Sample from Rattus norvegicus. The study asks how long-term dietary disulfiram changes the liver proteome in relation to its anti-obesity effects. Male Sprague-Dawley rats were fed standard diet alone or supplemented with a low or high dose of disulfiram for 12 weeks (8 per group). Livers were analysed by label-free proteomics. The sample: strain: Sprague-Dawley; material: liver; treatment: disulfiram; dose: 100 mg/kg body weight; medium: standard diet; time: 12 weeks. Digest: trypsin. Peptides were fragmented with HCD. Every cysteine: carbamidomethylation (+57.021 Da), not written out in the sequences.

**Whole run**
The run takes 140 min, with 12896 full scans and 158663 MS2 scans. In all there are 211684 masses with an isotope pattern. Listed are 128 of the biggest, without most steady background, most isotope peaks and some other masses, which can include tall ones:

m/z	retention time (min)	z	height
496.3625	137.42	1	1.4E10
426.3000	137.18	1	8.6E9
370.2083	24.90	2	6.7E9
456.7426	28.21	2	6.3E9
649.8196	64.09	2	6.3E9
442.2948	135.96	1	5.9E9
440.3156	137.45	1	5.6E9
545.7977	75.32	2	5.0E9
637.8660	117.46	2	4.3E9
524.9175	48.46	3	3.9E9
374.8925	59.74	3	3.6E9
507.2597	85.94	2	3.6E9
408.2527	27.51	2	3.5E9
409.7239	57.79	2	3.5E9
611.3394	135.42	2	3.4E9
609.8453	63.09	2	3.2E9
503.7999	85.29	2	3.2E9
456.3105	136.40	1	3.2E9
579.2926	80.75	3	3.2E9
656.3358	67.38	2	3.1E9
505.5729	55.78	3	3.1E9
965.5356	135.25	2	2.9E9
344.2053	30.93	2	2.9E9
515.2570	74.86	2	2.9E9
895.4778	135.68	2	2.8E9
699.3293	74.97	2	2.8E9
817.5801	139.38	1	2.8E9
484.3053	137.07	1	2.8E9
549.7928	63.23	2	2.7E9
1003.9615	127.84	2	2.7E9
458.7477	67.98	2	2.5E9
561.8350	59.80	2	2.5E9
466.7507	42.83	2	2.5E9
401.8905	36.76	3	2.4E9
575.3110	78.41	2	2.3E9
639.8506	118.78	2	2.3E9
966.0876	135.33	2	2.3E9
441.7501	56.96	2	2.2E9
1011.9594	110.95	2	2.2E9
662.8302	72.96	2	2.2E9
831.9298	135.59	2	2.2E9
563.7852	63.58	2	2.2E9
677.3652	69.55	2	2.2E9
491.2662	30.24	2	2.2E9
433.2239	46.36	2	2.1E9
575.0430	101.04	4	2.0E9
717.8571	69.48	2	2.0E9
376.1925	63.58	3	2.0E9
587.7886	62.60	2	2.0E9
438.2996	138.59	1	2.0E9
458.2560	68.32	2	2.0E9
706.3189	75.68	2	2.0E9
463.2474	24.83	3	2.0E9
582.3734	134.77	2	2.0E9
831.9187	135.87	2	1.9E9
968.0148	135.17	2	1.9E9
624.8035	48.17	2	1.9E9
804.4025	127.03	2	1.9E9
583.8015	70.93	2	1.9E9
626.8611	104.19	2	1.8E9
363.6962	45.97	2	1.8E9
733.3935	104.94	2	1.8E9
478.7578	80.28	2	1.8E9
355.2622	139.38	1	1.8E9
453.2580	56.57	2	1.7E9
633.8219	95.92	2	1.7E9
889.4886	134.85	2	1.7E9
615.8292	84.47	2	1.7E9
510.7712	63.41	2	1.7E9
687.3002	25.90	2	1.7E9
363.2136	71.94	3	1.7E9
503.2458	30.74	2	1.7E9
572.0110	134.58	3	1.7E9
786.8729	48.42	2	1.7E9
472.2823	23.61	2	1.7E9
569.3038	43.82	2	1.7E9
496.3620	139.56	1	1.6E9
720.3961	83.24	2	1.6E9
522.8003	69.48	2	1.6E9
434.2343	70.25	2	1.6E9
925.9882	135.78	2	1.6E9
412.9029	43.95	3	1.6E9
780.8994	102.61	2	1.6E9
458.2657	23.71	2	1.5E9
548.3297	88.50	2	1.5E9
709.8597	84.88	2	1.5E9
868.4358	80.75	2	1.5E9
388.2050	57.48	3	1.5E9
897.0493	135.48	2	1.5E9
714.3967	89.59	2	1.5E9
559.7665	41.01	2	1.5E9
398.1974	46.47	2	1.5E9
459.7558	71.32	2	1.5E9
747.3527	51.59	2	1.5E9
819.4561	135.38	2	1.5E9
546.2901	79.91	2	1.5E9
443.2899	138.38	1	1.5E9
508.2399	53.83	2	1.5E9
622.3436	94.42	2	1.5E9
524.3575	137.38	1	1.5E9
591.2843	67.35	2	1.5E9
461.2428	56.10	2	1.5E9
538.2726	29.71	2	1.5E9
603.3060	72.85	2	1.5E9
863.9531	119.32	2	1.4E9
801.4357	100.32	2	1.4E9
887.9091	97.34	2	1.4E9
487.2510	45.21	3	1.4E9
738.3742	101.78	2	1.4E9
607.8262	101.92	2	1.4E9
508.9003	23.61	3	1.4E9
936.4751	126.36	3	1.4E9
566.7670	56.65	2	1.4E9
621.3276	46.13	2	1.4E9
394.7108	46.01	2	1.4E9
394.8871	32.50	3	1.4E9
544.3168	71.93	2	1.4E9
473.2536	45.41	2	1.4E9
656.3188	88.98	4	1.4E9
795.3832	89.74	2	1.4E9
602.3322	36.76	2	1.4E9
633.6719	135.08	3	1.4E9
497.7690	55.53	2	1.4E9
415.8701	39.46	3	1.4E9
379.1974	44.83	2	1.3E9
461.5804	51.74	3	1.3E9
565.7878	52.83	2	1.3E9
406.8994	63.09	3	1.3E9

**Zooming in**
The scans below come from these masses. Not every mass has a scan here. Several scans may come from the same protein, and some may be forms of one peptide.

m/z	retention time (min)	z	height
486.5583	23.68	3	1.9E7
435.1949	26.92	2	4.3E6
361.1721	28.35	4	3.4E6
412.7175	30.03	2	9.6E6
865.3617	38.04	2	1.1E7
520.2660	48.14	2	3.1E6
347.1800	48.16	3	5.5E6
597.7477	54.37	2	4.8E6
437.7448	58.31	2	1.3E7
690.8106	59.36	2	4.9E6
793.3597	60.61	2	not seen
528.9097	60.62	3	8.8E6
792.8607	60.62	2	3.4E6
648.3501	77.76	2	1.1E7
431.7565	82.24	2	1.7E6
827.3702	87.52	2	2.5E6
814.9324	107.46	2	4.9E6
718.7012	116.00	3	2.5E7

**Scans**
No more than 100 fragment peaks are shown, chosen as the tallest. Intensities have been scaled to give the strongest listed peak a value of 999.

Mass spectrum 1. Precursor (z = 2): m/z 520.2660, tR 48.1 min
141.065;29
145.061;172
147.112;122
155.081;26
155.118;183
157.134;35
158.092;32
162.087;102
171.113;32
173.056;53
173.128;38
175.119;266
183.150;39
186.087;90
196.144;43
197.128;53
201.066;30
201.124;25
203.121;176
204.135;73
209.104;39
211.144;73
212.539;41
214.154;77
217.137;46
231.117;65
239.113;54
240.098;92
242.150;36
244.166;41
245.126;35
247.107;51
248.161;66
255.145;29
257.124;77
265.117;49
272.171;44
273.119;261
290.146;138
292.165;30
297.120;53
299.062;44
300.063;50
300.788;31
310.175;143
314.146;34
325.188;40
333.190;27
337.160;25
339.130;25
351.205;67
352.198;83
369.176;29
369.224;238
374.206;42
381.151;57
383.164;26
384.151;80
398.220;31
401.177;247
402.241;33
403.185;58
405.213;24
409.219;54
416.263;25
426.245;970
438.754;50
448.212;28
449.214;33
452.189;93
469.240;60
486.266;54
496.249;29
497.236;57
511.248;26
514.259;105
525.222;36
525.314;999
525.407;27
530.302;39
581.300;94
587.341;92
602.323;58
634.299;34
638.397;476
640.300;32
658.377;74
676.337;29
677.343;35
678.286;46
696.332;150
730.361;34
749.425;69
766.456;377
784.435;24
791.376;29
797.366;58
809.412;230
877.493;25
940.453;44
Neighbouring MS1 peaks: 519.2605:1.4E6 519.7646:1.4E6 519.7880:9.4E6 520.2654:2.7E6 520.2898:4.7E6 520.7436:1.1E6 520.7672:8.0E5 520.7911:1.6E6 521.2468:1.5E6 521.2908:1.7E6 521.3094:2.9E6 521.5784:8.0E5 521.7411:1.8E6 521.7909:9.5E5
Suggested sequence: VMLDYKDR, probability 0.99
From: Afamin (Afm, P36953)
Assigned peaks: [(158.092, "y1-NH3+"), (175.119, "y1+"), (203.121, "a2+"), (231.117, "b2+"), (273.119, "y2-NH3+"), (290.146, "y2+"), (405.213, "y6++"), (581.300, "y4+"), (696.332, "y5+"), (809.412, "y6+"), (940.453, "y7+")]
Likely interfering peptide: SGQQIVGPPR [z=2] - b2+ 145.061, y2+ 272.171, y3+ 369.224, b4+ 401.177, y4+ 426.245, b5+ 514.259, y5+ 525.314, y6+ 638.397, y7+ 766.456

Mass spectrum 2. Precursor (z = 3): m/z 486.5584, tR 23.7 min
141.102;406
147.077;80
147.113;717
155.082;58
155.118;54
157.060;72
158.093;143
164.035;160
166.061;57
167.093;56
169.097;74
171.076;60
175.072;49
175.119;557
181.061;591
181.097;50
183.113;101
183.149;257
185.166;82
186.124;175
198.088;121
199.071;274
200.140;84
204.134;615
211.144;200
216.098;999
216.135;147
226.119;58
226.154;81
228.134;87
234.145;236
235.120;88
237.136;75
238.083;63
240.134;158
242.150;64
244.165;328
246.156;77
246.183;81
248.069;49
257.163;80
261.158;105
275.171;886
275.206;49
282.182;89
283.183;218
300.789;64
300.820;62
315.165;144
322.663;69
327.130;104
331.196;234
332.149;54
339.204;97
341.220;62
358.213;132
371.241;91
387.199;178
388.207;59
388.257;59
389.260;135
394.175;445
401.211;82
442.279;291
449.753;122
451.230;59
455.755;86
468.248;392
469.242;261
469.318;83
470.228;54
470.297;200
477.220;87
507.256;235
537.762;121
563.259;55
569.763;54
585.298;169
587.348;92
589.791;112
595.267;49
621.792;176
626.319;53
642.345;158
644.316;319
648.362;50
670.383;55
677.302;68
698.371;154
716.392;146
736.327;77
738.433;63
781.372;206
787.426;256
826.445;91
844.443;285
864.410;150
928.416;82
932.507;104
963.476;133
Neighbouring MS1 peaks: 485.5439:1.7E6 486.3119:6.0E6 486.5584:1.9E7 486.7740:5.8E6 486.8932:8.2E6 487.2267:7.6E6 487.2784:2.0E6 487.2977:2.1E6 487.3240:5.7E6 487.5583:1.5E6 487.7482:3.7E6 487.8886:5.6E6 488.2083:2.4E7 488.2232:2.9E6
Suggested sequence: SQSQVM(+15.99)HHICSK, probability 0.99
From: Afamin (Afm, P36953)
Assigned peaks: [(147.113, "y1+"), (198.088, "b2-H2O+"), (199.071, "b2-NH3+"), (216.098, "b2+"), (216.135, "y2-H2O+"), (234.145, "y2+"), (315.165, "internal SQV"), (322.663, "y5++"), (388.207, "internal HHI"), (394.175, "y3+"), (507.256, "y4+"), (569.763, "y9-NH3++"), (589.791, "y10-CH4SO++"), (621.792, "y10++"), (626.319, "y5-H2O+"), (644.316, "y5+"), (677.302, "b6+"), (781.372, "y6+"), (864.410, "y7-CH4SO+"), (928.416, "y7+"), (963.476, "y8-CH4SO+")]

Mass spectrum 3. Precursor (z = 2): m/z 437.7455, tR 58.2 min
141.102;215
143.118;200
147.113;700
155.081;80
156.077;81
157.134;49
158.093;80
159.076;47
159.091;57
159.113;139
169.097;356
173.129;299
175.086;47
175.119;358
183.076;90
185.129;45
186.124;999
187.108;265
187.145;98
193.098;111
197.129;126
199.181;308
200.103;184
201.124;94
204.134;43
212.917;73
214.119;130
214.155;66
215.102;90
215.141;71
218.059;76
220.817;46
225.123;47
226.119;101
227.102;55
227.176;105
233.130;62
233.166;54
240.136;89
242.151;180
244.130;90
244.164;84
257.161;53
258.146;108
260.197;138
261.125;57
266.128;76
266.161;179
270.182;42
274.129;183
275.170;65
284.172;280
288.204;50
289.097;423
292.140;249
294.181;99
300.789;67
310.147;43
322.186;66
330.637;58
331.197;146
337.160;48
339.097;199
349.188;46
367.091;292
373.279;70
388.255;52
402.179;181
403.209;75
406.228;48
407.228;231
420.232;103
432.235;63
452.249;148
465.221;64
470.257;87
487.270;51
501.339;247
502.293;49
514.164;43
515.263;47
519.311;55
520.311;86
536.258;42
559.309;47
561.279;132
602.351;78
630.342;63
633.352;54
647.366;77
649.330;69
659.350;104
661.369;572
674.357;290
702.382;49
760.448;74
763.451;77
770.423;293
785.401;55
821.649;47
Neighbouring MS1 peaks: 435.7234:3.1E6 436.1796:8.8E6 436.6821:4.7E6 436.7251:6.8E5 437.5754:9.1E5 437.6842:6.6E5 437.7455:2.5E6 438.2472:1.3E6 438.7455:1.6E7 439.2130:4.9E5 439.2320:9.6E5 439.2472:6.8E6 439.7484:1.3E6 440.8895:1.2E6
Suggested sequence: NVCGALLK, probability 0.99
From: Afamin (Afm, P36953)
Assigned peaks: [(147.113, "y1+"), (186.124, "a2+"), (214.119, "b2+"), (242.151, "internal GAL"), (260.197, "y2+"), (289.097, "internal CGA"), (373.279, "y3+"), (402.179, "internal CGAL"), (501.339, "y5+"), (661.369, "y6+")]

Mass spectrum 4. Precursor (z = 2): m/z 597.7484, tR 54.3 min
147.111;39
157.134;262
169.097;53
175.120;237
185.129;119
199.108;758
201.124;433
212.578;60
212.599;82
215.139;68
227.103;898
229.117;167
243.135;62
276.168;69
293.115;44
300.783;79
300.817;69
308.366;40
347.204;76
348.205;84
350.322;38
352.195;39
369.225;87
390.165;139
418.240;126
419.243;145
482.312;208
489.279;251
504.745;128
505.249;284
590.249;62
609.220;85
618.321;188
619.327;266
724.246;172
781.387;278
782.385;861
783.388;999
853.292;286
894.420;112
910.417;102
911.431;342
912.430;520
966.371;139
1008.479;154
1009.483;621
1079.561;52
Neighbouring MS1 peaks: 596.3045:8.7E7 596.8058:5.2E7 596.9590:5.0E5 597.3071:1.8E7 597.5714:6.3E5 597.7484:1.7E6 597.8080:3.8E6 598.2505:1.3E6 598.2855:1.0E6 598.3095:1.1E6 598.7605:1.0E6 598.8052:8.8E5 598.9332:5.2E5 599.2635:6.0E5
Suggested sequence: DLLEDCCNR, probability 0.90
From: Afamin (Afm, P36953)
Assigned peaks: [(175.120, "y1+"), (201.124, "a2+"), (229.117, "b2+"), (609.220, "y4+"), (724.246, "y5+"), (853.292, "y6+"), (966.371, "y7+")]
Likely interfering peptide: LAPEYEAAATR [z=2] - b2+ 185.129, y2+ 276.168, y3+ 347.204, y4+ 418.240, y5+ 489.279, y6+ 618.321, y8+ 910.417

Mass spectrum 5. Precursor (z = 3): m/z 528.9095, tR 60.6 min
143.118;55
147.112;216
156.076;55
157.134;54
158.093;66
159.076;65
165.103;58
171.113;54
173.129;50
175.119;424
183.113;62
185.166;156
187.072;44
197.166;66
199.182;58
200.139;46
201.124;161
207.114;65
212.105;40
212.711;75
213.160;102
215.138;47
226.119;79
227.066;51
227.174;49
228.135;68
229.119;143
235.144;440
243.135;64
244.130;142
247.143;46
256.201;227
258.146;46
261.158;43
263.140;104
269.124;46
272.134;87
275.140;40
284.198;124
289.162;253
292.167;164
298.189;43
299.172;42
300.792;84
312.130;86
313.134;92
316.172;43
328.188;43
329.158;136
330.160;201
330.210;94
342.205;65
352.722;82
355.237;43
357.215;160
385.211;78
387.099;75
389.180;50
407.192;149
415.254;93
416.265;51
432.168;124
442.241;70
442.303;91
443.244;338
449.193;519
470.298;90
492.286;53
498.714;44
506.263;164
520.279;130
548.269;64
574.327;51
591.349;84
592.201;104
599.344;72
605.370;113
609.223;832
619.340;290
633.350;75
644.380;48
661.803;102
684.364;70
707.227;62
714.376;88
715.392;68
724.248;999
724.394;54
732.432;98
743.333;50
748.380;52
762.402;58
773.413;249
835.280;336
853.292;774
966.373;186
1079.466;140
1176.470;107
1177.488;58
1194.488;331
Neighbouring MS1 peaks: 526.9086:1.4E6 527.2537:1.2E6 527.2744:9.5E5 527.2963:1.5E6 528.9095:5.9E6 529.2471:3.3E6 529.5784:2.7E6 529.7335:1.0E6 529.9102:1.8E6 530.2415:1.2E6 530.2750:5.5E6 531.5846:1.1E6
Relative to scan 4, the neutral mass is about 390.22 Da heavier. Recurring here: that scan's y1+, y4+, y5+, y6+ and y7+. Shifted by that mass: that scan's b2+ to 619.340 (b5+ here).
Suggested sequence: VYKDLLEDCCNR, probability 0.99
From: Afamin (Afm, P36953)
Assigned peaks: [(158.093, "y1-NH3+"), (175.119, "y1+"), (199.182, "internal LL-CO"), (201.124, "internal DL-CO"), (215.138, "internal LE-CO"), (227.174, "internal LL"), (229.119, "internal DL"), (235.144, "a2+"), (243.135, "internal LE"), (244.130, "internal KD"), (263.140, "b2+"), (272.134, "y2-NH3+"), (289.162, "y2+"), (292.167, "internal YK"), (342.205, "internal DLL"), (357.215, "internal KDL"), (407.192, "internal YKD"), (432.168, "y3-NH3+"), (449.193, "y3+"), (470.298, "internal KDLL"), (506.263, "b4+"), (520.279, "internal YKDL"), (591.349, "a5+"), (592.201, "y4-NH3+"), (609.223, "y4+"), (619.340, "b5+"), (661.803, "y10++"), (707.227, "y5-NH3+"), (715.392, "b6-NH3+"), (724.248, "y5+"), (732.432, "b6+"), (743.333, "y11++"), (835.280, "y6-H2O+"), (853.292, "y6+"), (966.373, "y7+"), (1079.466, "y8+"), (1176.470, "y9-H2O+"), (1194.488, "y9+")]

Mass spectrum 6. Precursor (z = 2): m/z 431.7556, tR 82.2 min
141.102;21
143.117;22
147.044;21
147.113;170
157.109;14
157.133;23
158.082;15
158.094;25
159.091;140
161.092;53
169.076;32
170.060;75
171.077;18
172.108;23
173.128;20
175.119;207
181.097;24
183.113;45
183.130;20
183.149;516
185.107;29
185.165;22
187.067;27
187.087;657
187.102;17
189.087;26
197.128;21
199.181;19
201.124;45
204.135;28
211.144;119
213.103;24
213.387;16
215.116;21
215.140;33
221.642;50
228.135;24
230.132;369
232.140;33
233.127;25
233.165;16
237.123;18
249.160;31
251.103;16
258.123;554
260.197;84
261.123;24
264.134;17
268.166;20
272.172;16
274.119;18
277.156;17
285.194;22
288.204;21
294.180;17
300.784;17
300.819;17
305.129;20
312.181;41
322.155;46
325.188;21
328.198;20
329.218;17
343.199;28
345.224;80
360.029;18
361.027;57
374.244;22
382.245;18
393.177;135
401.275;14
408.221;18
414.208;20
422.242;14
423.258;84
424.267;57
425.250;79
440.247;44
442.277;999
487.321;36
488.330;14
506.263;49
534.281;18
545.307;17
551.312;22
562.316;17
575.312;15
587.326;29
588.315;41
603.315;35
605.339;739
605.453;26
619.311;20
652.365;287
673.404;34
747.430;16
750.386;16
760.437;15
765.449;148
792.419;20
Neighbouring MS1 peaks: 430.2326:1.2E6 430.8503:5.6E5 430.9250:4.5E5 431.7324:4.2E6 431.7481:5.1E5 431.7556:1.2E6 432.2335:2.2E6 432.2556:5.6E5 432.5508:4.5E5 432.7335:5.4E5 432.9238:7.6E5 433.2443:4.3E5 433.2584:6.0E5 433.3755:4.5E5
Suggested sequence: PITQYLK, probability 0.99
From: Afamin (Afm, P36953)
Assigned peaks: [(147.113, "y1+"), (183.149, "a2+"), (211.144, "b2+"), (260.197, "y2+"), (294.180, "b3-H2O+"), (325.188, "internal ITQ-H2O"), (343.199, "internal ITQ"), (393.177, "internal TQY"), (422.242, "b4-H2O+"), (423.258, "y3+"), (440.247, "b4+"), (506.263, "internal ITQY"), (551.312, "y4+"), (603.315, "b5+"), (652.365, "y5+"), (747.430, "y6-H2O+"), (765.449, "y6+")]

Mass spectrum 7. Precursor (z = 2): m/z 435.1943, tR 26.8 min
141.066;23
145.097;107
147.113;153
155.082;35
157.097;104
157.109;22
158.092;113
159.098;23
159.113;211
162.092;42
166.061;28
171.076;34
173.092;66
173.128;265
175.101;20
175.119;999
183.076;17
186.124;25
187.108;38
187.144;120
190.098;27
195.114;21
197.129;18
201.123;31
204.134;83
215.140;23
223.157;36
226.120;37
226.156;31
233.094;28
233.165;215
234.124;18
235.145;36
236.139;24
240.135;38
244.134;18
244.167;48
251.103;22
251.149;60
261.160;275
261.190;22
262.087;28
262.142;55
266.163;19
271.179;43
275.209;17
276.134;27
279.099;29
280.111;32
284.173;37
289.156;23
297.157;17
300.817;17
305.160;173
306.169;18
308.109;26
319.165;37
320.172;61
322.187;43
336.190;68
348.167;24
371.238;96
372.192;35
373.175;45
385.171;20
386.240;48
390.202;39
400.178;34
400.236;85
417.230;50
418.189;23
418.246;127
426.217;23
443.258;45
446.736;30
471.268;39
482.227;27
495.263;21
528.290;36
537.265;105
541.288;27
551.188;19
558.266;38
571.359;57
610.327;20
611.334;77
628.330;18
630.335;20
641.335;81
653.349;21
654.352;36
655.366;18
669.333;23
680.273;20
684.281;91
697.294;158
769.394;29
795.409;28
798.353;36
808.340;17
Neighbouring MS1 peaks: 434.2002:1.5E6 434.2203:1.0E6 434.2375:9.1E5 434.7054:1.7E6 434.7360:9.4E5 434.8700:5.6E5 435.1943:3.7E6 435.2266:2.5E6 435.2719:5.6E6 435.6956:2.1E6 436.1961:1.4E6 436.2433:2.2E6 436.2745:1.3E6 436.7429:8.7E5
Suggested sequence: ATCFQDK, probability 0.90
From: a variant or close relative of Afamin (Afm, P36953)
Assigned peaks: [(145.097, "a2+"), (147.113, "y1+"), (155.082, "b2-H2O+"), (173.092, "b2+"), (244.134, "y2-H2O+"), (262.142, "y2+"), (372.192, "y3-H2O+"), (373.175, "y3-NH3+"), (390.202, "y3+"), (537.265, "y4+"), (680.273, "y5-NH3+"), (697.294, "y5+"), (798.353, "y6+")]

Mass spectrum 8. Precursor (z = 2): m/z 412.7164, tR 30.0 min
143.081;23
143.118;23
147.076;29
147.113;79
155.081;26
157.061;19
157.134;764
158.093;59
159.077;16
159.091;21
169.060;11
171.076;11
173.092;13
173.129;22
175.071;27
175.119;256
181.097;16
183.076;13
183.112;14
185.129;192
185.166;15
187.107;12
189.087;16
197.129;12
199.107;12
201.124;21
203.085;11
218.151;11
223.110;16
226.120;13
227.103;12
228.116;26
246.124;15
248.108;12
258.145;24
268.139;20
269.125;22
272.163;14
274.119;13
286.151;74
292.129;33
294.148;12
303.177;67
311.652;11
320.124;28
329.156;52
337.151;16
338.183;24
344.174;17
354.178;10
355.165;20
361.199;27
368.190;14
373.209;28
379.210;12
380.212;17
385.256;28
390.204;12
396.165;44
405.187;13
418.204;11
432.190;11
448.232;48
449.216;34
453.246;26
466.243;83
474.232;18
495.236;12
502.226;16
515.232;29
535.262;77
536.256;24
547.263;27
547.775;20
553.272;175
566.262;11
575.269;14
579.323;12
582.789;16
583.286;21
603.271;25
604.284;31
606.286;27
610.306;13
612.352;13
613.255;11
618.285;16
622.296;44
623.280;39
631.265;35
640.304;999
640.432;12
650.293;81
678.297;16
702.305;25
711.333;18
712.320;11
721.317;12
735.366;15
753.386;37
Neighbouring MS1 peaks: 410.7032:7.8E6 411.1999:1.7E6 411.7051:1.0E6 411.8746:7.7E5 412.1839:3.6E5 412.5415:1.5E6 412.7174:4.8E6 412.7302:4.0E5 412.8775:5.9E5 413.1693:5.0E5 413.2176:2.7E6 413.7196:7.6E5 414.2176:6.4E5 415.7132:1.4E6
Suggested sequence: ALSSYQR, probability 0.99
From: Afamin (Afm, P36953)
Assigned peaks: [(147.076, "internal SS-CO"), (157.061, "internal SS-H2O"), (157.134, "a2+"), (158.093, "y1-NH3+"), (173.129, "internal LS-CO"), (175.071, "internal SS"), (175.119, "y1+"), (183.112, "internal LS-H2O"), (185.129, "b2+"), (201.124, "internal LS"), (268.139, "y4-H2O++"), (272.163, "b3+"), (286.151, "y2-NH3+"), (292.129, "internal YQ"), (303.177, "y2+"), (311.652, "y5-H2O++"), (368.190, "y6-H2O++"), (449.216, "y3-NH3+"), (466.243, "y3+"), (535.262, "y4-H2O+"), (553.272, "y4+"), (622.296, "y5-H2O+"), (623.280, "y5-NH3+"), (640.304, "y5+"), (753.386, "y6+")]
Likely interfering peptide: SEREEASSWR [z=3] - y2+ 361.199, y3+ 448.232, b4+ 502.226, b5+ 631.265, b6+ 702.305

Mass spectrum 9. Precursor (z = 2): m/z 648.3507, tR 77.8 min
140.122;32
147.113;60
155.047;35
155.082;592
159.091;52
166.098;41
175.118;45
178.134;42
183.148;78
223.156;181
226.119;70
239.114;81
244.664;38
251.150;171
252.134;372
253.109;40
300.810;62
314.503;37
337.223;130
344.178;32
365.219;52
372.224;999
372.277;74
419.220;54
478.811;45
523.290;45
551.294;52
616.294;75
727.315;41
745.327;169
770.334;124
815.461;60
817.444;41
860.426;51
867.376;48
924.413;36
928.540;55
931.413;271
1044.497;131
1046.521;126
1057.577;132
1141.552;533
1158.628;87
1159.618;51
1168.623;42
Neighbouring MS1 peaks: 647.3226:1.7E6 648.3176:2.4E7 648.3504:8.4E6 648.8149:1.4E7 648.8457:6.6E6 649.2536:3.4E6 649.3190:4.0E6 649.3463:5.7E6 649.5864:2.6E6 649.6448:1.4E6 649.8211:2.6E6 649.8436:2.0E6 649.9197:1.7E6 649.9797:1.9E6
Suggested sequence: HTELSTPELLR, probability 0.90
From: Afamin (Afm, P36953)
Assigned peaks: [(175.118, "y1+"), (239.114, "b2+"), (815.461, "y7+"), (928.540, "y8+"), (1057.577, "y9+"), (1158.628, "y10+")]
Likely interfering peptide: GPPLWEEDPGAK [z=2] - y1+ 147.113, b2+ 155.082, b3+ 252.134, b4+ 365.219, y4+ 372.224, b5+ 551.294, y6+ 616.294, y8+ 931.413, y9+ 1044.497, y10+ 1141.552

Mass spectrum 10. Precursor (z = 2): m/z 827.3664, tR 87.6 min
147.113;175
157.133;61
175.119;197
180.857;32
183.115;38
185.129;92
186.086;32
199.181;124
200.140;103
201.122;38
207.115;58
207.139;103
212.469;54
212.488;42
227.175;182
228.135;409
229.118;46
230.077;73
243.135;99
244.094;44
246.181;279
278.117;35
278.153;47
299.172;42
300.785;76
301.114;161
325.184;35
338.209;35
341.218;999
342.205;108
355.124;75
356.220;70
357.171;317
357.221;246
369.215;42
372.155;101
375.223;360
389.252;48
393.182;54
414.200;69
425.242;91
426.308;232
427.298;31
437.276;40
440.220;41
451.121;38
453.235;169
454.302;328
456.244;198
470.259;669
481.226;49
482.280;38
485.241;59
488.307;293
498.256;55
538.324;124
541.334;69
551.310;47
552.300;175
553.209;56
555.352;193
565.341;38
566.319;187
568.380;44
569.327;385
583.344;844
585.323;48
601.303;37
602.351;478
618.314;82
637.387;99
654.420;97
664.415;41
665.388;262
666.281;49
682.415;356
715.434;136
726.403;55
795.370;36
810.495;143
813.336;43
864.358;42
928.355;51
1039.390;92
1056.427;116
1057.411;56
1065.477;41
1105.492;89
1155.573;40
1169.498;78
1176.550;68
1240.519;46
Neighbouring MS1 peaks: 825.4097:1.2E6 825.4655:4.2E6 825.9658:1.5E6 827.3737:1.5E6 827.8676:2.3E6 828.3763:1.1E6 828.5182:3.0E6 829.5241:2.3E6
Suggested sequence: IANDAIQDM(+15.99)LCDMK, probability 0.90
From: Afamin (Afm, P36953)
Assigned peaks: [(147.113, "y1+"), (157.133, "a2+"), (185.129, "b2+"), (278.153, "y2+"), (299.172, "b3+"), (393.182, "y3+"), (414.200, "b4+"), (485.241, "b5+"), (553.209, "y4+"), (795.370, "parent-CH4SO++"), (813.336, "y6+"), (864.358, "y7-CH4SO+"), (928.355, "y7+"), (1039.390, "y8-NH3+"), (1056.427, "y8+"), (1169.498, "y9+"), (1240.519, "y10+")]

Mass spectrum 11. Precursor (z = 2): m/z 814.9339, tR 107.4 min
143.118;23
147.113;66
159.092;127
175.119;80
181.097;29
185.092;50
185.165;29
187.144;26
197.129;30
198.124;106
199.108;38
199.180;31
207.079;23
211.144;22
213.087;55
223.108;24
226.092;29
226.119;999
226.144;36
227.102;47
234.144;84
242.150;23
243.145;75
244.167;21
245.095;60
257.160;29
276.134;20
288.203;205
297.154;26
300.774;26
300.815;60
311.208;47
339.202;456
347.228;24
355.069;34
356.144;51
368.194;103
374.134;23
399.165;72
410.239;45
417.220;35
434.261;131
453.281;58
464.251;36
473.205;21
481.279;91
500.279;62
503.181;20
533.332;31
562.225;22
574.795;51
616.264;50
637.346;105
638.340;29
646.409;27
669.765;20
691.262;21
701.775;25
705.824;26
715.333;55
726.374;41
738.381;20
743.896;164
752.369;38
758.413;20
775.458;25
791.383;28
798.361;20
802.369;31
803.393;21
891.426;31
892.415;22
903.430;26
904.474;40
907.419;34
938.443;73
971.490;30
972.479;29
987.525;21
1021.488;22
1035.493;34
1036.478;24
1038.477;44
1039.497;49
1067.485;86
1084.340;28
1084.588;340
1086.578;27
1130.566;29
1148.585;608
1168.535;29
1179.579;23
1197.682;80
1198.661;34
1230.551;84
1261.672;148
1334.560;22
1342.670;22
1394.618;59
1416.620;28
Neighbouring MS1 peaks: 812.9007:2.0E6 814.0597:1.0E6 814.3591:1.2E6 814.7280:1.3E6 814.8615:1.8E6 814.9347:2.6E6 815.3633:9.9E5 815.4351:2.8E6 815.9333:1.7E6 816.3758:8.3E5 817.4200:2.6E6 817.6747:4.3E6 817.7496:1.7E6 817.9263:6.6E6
Suggested sequence: AAPQLPM(+15.99)EELVSLSK, probability 0.99
From: Afamin (Afm, P36953)
Assigned peaks: [(147.113, "y1+"), (234.144, "y2+"), (297.154, "internal APQ"), (339.202, "internal PQL"), (347.228, "y3+"), (368.194, "b4+"), (410.239, "internal APQL"), (434.261, "y4+"), (453.281, "a5+"), (464.251, "b5-NH3+"), (481.279, "b5+"), (503.181, "internal PM(+15.99)EE"), (533.332, "y5+"), (574.795, "y10++"), (616.264, "internal PM(+15.99)EEL"), (646.409, "y6+"), (715.333, "internal PM(+15.99)EELV"), (743.896, "y13++"), (775.458, "y7+"), (1084.588, "y10-CH4SO+"), (1130.566, "y10-H2O+"), (1148.585, "y10+"), (1197.682, "y11-CH4SO+"), (1261.672, "y11+")]

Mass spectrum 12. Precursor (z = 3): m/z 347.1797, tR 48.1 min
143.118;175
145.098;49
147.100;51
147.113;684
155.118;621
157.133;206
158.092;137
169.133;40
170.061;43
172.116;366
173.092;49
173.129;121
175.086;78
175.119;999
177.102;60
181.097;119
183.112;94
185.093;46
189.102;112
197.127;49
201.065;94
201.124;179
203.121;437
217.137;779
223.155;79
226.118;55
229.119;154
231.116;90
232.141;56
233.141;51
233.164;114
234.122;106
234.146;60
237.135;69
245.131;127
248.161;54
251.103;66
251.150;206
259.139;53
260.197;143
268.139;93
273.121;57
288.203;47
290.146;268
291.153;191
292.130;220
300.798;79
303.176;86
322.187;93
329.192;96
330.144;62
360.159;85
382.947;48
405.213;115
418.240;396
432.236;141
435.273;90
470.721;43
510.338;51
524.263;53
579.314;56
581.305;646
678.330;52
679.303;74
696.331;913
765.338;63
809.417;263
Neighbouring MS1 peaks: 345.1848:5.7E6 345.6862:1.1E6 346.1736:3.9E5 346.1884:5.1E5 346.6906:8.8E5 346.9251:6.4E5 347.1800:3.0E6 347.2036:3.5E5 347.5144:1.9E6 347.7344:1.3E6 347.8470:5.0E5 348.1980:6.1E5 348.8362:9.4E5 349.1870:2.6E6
Same neutral mass as scan 1, in a different charge state and at about the same time. Recurring here: that scan's b2+, y1+, y2+, y4+, y5+, y6+ and y6++.
Suggested sequence: VMLDYKDR, probability 0.99
From: Afamin (Afm, P36953)
Assigned peaks: [(158.092, "y1-NH3+"), (175.119, "y1+"), (201.124, "internal LD-CO"), (203.121, "a2+"), (217.137, "internal ML-CO"), (229.119, "internal LD"), (231.116, "b2+"), (245.131, "internal ML"), (273.121, "y2-NH3+"), (290.146, "y2+"), (291.153, "y4++"), (360.159, "internal MLD"), (405.213, "y6++"), (418.240, "y3+"), (581.305, "y4+"), (679.303, "y5-NH3+"), (696.331, "y5+"), (809.417, "y6+")]

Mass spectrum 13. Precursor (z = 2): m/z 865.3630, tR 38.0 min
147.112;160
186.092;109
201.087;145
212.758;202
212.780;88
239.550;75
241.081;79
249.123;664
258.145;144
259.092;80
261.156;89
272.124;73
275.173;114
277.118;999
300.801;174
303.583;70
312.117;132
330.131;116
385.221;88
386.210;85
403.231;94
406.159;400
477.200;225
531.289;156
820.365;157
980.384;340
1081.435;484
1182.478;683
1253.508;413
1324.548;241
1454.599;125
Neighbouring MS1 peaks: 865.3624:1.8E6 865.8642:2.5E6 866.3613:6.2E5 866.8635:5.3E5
Suggested sequence: FEEAATTCCEQQQK, probability 0.99
From: Afamin (Afm, P36953)
Assigned peaks: [(147.112, "y1+"), (201.087, "internal EA"), (241.081, "internal EE-H2O"), (249.123, "a2+"), (258.145, "y2-NH3+"), (259.092, "internal EE"), (272.124, "internal EAA"), (275.173, "y2+"), (277.118, "b2+"), (312.117, "internal EEA-H2O"), (330.131, "internal EEA"), (385.221, "y3-H2O+"), (386.210, "y3-NH3+"), (403.231, "y3+"), (406.159, "b3+"), (477.200, "b4+"), (531.289, "y4+"), (820.365, "y6+"), (980.384, "y7+"), (1081.435, "y8+"), (1182.478, "y9+"), (1253.508, "y10+"), (1324.548, "y11+")]

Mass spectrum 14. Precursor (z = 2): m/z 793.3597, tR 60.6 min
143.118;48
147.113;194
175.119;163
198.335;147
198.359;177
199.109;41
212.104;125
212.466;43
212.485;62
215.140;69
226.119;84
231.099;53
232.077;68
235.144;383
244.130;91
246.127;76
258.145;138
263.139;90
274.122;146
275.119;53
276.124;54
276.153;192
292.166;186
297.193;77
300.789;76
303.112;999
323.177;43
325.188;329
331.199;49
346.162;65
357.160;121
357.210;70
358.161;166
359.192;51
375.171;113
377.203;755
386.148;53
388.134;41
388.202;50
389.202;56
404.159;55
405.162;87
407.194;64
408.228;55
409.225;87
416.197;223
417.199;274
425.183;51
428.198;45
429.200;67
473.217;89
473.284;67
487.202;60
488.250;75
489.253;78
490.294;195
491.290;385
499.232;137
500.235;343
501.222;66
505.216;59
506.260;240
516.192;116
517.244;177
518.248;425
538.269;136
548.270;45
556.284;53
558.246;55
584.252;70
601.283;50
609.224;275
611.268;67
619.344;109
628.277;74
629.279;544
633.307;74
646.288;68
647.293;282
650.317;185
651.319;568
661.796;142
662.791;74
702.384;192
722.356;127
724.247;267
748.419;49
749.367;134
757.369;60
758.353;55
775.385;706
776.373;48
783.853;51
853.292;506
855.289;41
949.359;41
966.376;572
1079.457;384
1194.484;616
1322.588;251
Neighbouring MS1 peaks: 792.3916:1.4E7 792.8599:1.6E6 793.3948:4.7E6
Suggested sequence: VYKDLLEDCCNR selected as M+1, probability 0.99
From: Afamin (Afm, P36953)
Assigned peaks: [(175.119, "y1+"), (235.144, "a2+"), (263.139, "b2+"), (357.210, "internal KDL"), (358.161, "internal LED"), (407.194, "internal YKD"), (488.250, "b4-H2O+"), (506.260, "b4+"), (609.224, "y4+"), (619.344, "b5+"), (661.796, "y10++"), (724.247, "y5+"), (783.853, "parent-H2O++"), (853.292, "y6+"), (949.359, "y7-NH3+"), (966.376, "y7+"), (1079.457, "y8+"), (1194.484, "y9+"), (1322.588, "y10+")]

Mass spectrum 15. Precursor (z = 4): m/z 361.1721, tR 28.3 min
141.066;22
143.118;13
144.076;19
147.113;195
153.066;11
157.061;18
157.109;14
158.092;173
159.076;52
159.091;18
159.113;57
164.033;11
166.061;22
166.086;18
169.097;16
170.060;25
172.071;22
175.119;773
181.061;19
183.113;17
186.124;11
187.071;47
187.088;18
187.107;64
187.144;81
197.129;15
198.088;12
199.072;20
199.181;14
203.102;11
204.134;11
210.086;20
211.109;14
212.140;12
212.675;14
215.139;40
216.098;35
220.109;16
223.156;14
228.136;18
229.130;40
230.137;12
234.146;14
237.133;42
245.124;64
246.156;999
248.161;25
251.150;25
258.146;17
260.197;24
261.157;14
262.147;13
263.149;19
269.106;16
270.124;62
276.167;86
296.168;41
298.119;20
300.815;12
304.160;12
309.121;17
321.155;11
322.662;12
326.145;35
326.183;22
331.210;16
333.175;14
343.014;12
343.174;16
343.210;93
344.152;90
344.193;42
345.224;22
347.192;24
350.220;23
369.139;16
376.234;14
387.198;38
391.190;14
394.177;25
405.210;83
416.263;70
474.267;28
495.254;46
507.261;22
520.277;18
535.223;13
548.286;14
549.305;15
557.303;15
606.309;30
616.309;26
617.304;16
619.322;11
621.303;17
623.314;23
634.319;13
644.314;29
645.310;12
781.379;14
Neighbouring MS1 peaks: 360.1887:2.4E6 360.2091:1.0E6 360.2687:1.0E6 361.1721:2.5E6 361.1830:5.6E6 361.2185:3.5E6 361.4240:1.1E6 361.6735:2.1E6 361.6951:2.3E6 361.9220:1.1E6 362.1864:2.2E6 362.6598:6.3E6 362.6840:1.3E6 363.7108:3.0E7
Relative to scan 2, this peptide measures about 15.99 Da lighter. The peaks in common include that scan's b2+, y1+, y2+, y3+, y4+, y5+, y5++ and y6+.
Suggested sequence: SQSQVMHHICSK, probability 0.90
From: Afamin (Afm, P36953)
Assigned peaks: [(147.113, "y1+"), (198.088, "b2-H2O+"), (199.072, "b2-NH3+"), (216.098, "b2+"), (234.146, "y2+"), (322.662, "y5++"), (391.190, "y6++"), (394.177, "y3+"), (507.261, "y4+"), (644.314, "y5+"), (781.379, "y6+")]

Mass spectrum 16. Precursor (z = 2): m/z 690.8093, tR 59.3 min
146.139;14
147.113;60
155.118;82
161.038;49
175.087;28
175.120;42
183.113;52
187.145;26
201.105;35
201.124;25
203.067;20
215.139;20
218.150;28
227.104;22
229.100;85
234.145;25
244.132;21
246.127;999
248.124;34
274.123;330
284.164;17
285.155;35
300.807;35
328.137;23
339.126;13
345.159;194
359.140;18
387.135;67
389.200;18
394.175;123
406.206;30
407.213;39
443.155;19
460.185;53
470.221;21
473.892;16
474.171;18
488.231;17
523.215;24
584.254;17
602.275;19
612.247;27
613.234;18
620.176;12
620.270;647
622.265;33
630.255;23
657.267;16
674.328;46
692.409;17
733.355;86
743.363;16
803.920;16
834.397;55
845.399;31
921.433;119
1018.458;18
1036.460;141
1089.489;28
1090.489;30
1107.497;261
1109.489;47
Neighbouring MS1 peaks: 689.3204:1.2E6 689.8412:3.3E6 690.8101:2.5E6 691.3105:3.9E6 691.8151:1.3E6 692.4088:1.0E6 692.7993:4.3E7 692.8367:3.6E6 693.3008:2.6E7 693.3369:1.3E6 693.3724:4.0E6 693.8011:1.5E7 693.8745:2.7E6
Suggested sequence: CLADSTLPECSK, probability 0.99
From: Afamin (Afm, P36953)
Assigned peaks: [(147.113, "y1+"), (187.145, "internal TL-CO"), (203.067, "internal DS"), (215.139, "internal TL"), (227.104, "internal PE"), (234.145, "y2+"), (246.127, "a2+"), (274.123, "b2+"), (345.159, "b3+"), (387.135, "internal PEC"), (394.175, "y3+"), (460.185, "b4+"), (523.215, "y4+"), (602.275, "y11-NH3++"), (620.270, "y5+"), (630.255, "b6-H2O+"), (733.355, "y6+"), (834.397, "y7+"), (921.433, "y8+"), (1018.458, "y9-H2O+"), (1036.460, "y9+"), (1089.489, "y10-H2O+"), (1090.489, "y10-H2O+ iso1"), (1107.497, "y10+")]

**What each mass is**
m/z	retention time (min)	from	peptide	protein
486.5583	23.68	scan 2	SQSQVM(+15.99)HHICSK	Afm
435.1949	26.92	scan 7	ATCFQDK	a variant or close relative of Afm
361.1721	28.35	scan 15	SQSQVMHHICSK	Afm
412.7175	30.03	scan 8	ALSSYQR	Afm
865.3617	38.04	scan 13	FEEAATTCCEQQQK	Afm
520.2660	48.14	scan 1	VMLDYKDR	Afm
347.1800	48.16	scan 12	VMLDYKDR	Afm
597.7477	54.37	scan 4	DLLEDCCNR	Afm
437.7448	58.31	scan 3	NVCGALLK	Afm
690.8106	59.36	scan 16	CLADSTLPECSK	Afm
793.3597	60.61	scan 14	VYKDLLEDCCNR selected as M+1	Afm
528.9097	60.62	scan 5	VYKDLLEDCCNR	Afm
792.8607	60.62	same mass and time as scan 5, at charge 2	VYKDLLEDCCNR	Afm
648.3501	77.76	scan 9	HTELSTPELLR	Afm
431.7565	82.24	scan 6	PITQYLK	Afm
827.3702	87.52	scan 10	IANDAIQDM(+15.99)LCDMK	Afm
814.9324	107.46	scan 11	AAPQLPM(+15.99)EELVSLSK	Afm
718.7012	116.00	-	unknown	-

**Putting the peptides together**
- Scans 1, 2, 3, 4, 5, 6, 7, 8, 9, 10, 11, 12, 13, 14, 15 and 16: 13 peptides of Afamin (Afm, P36953) or of its close relatives.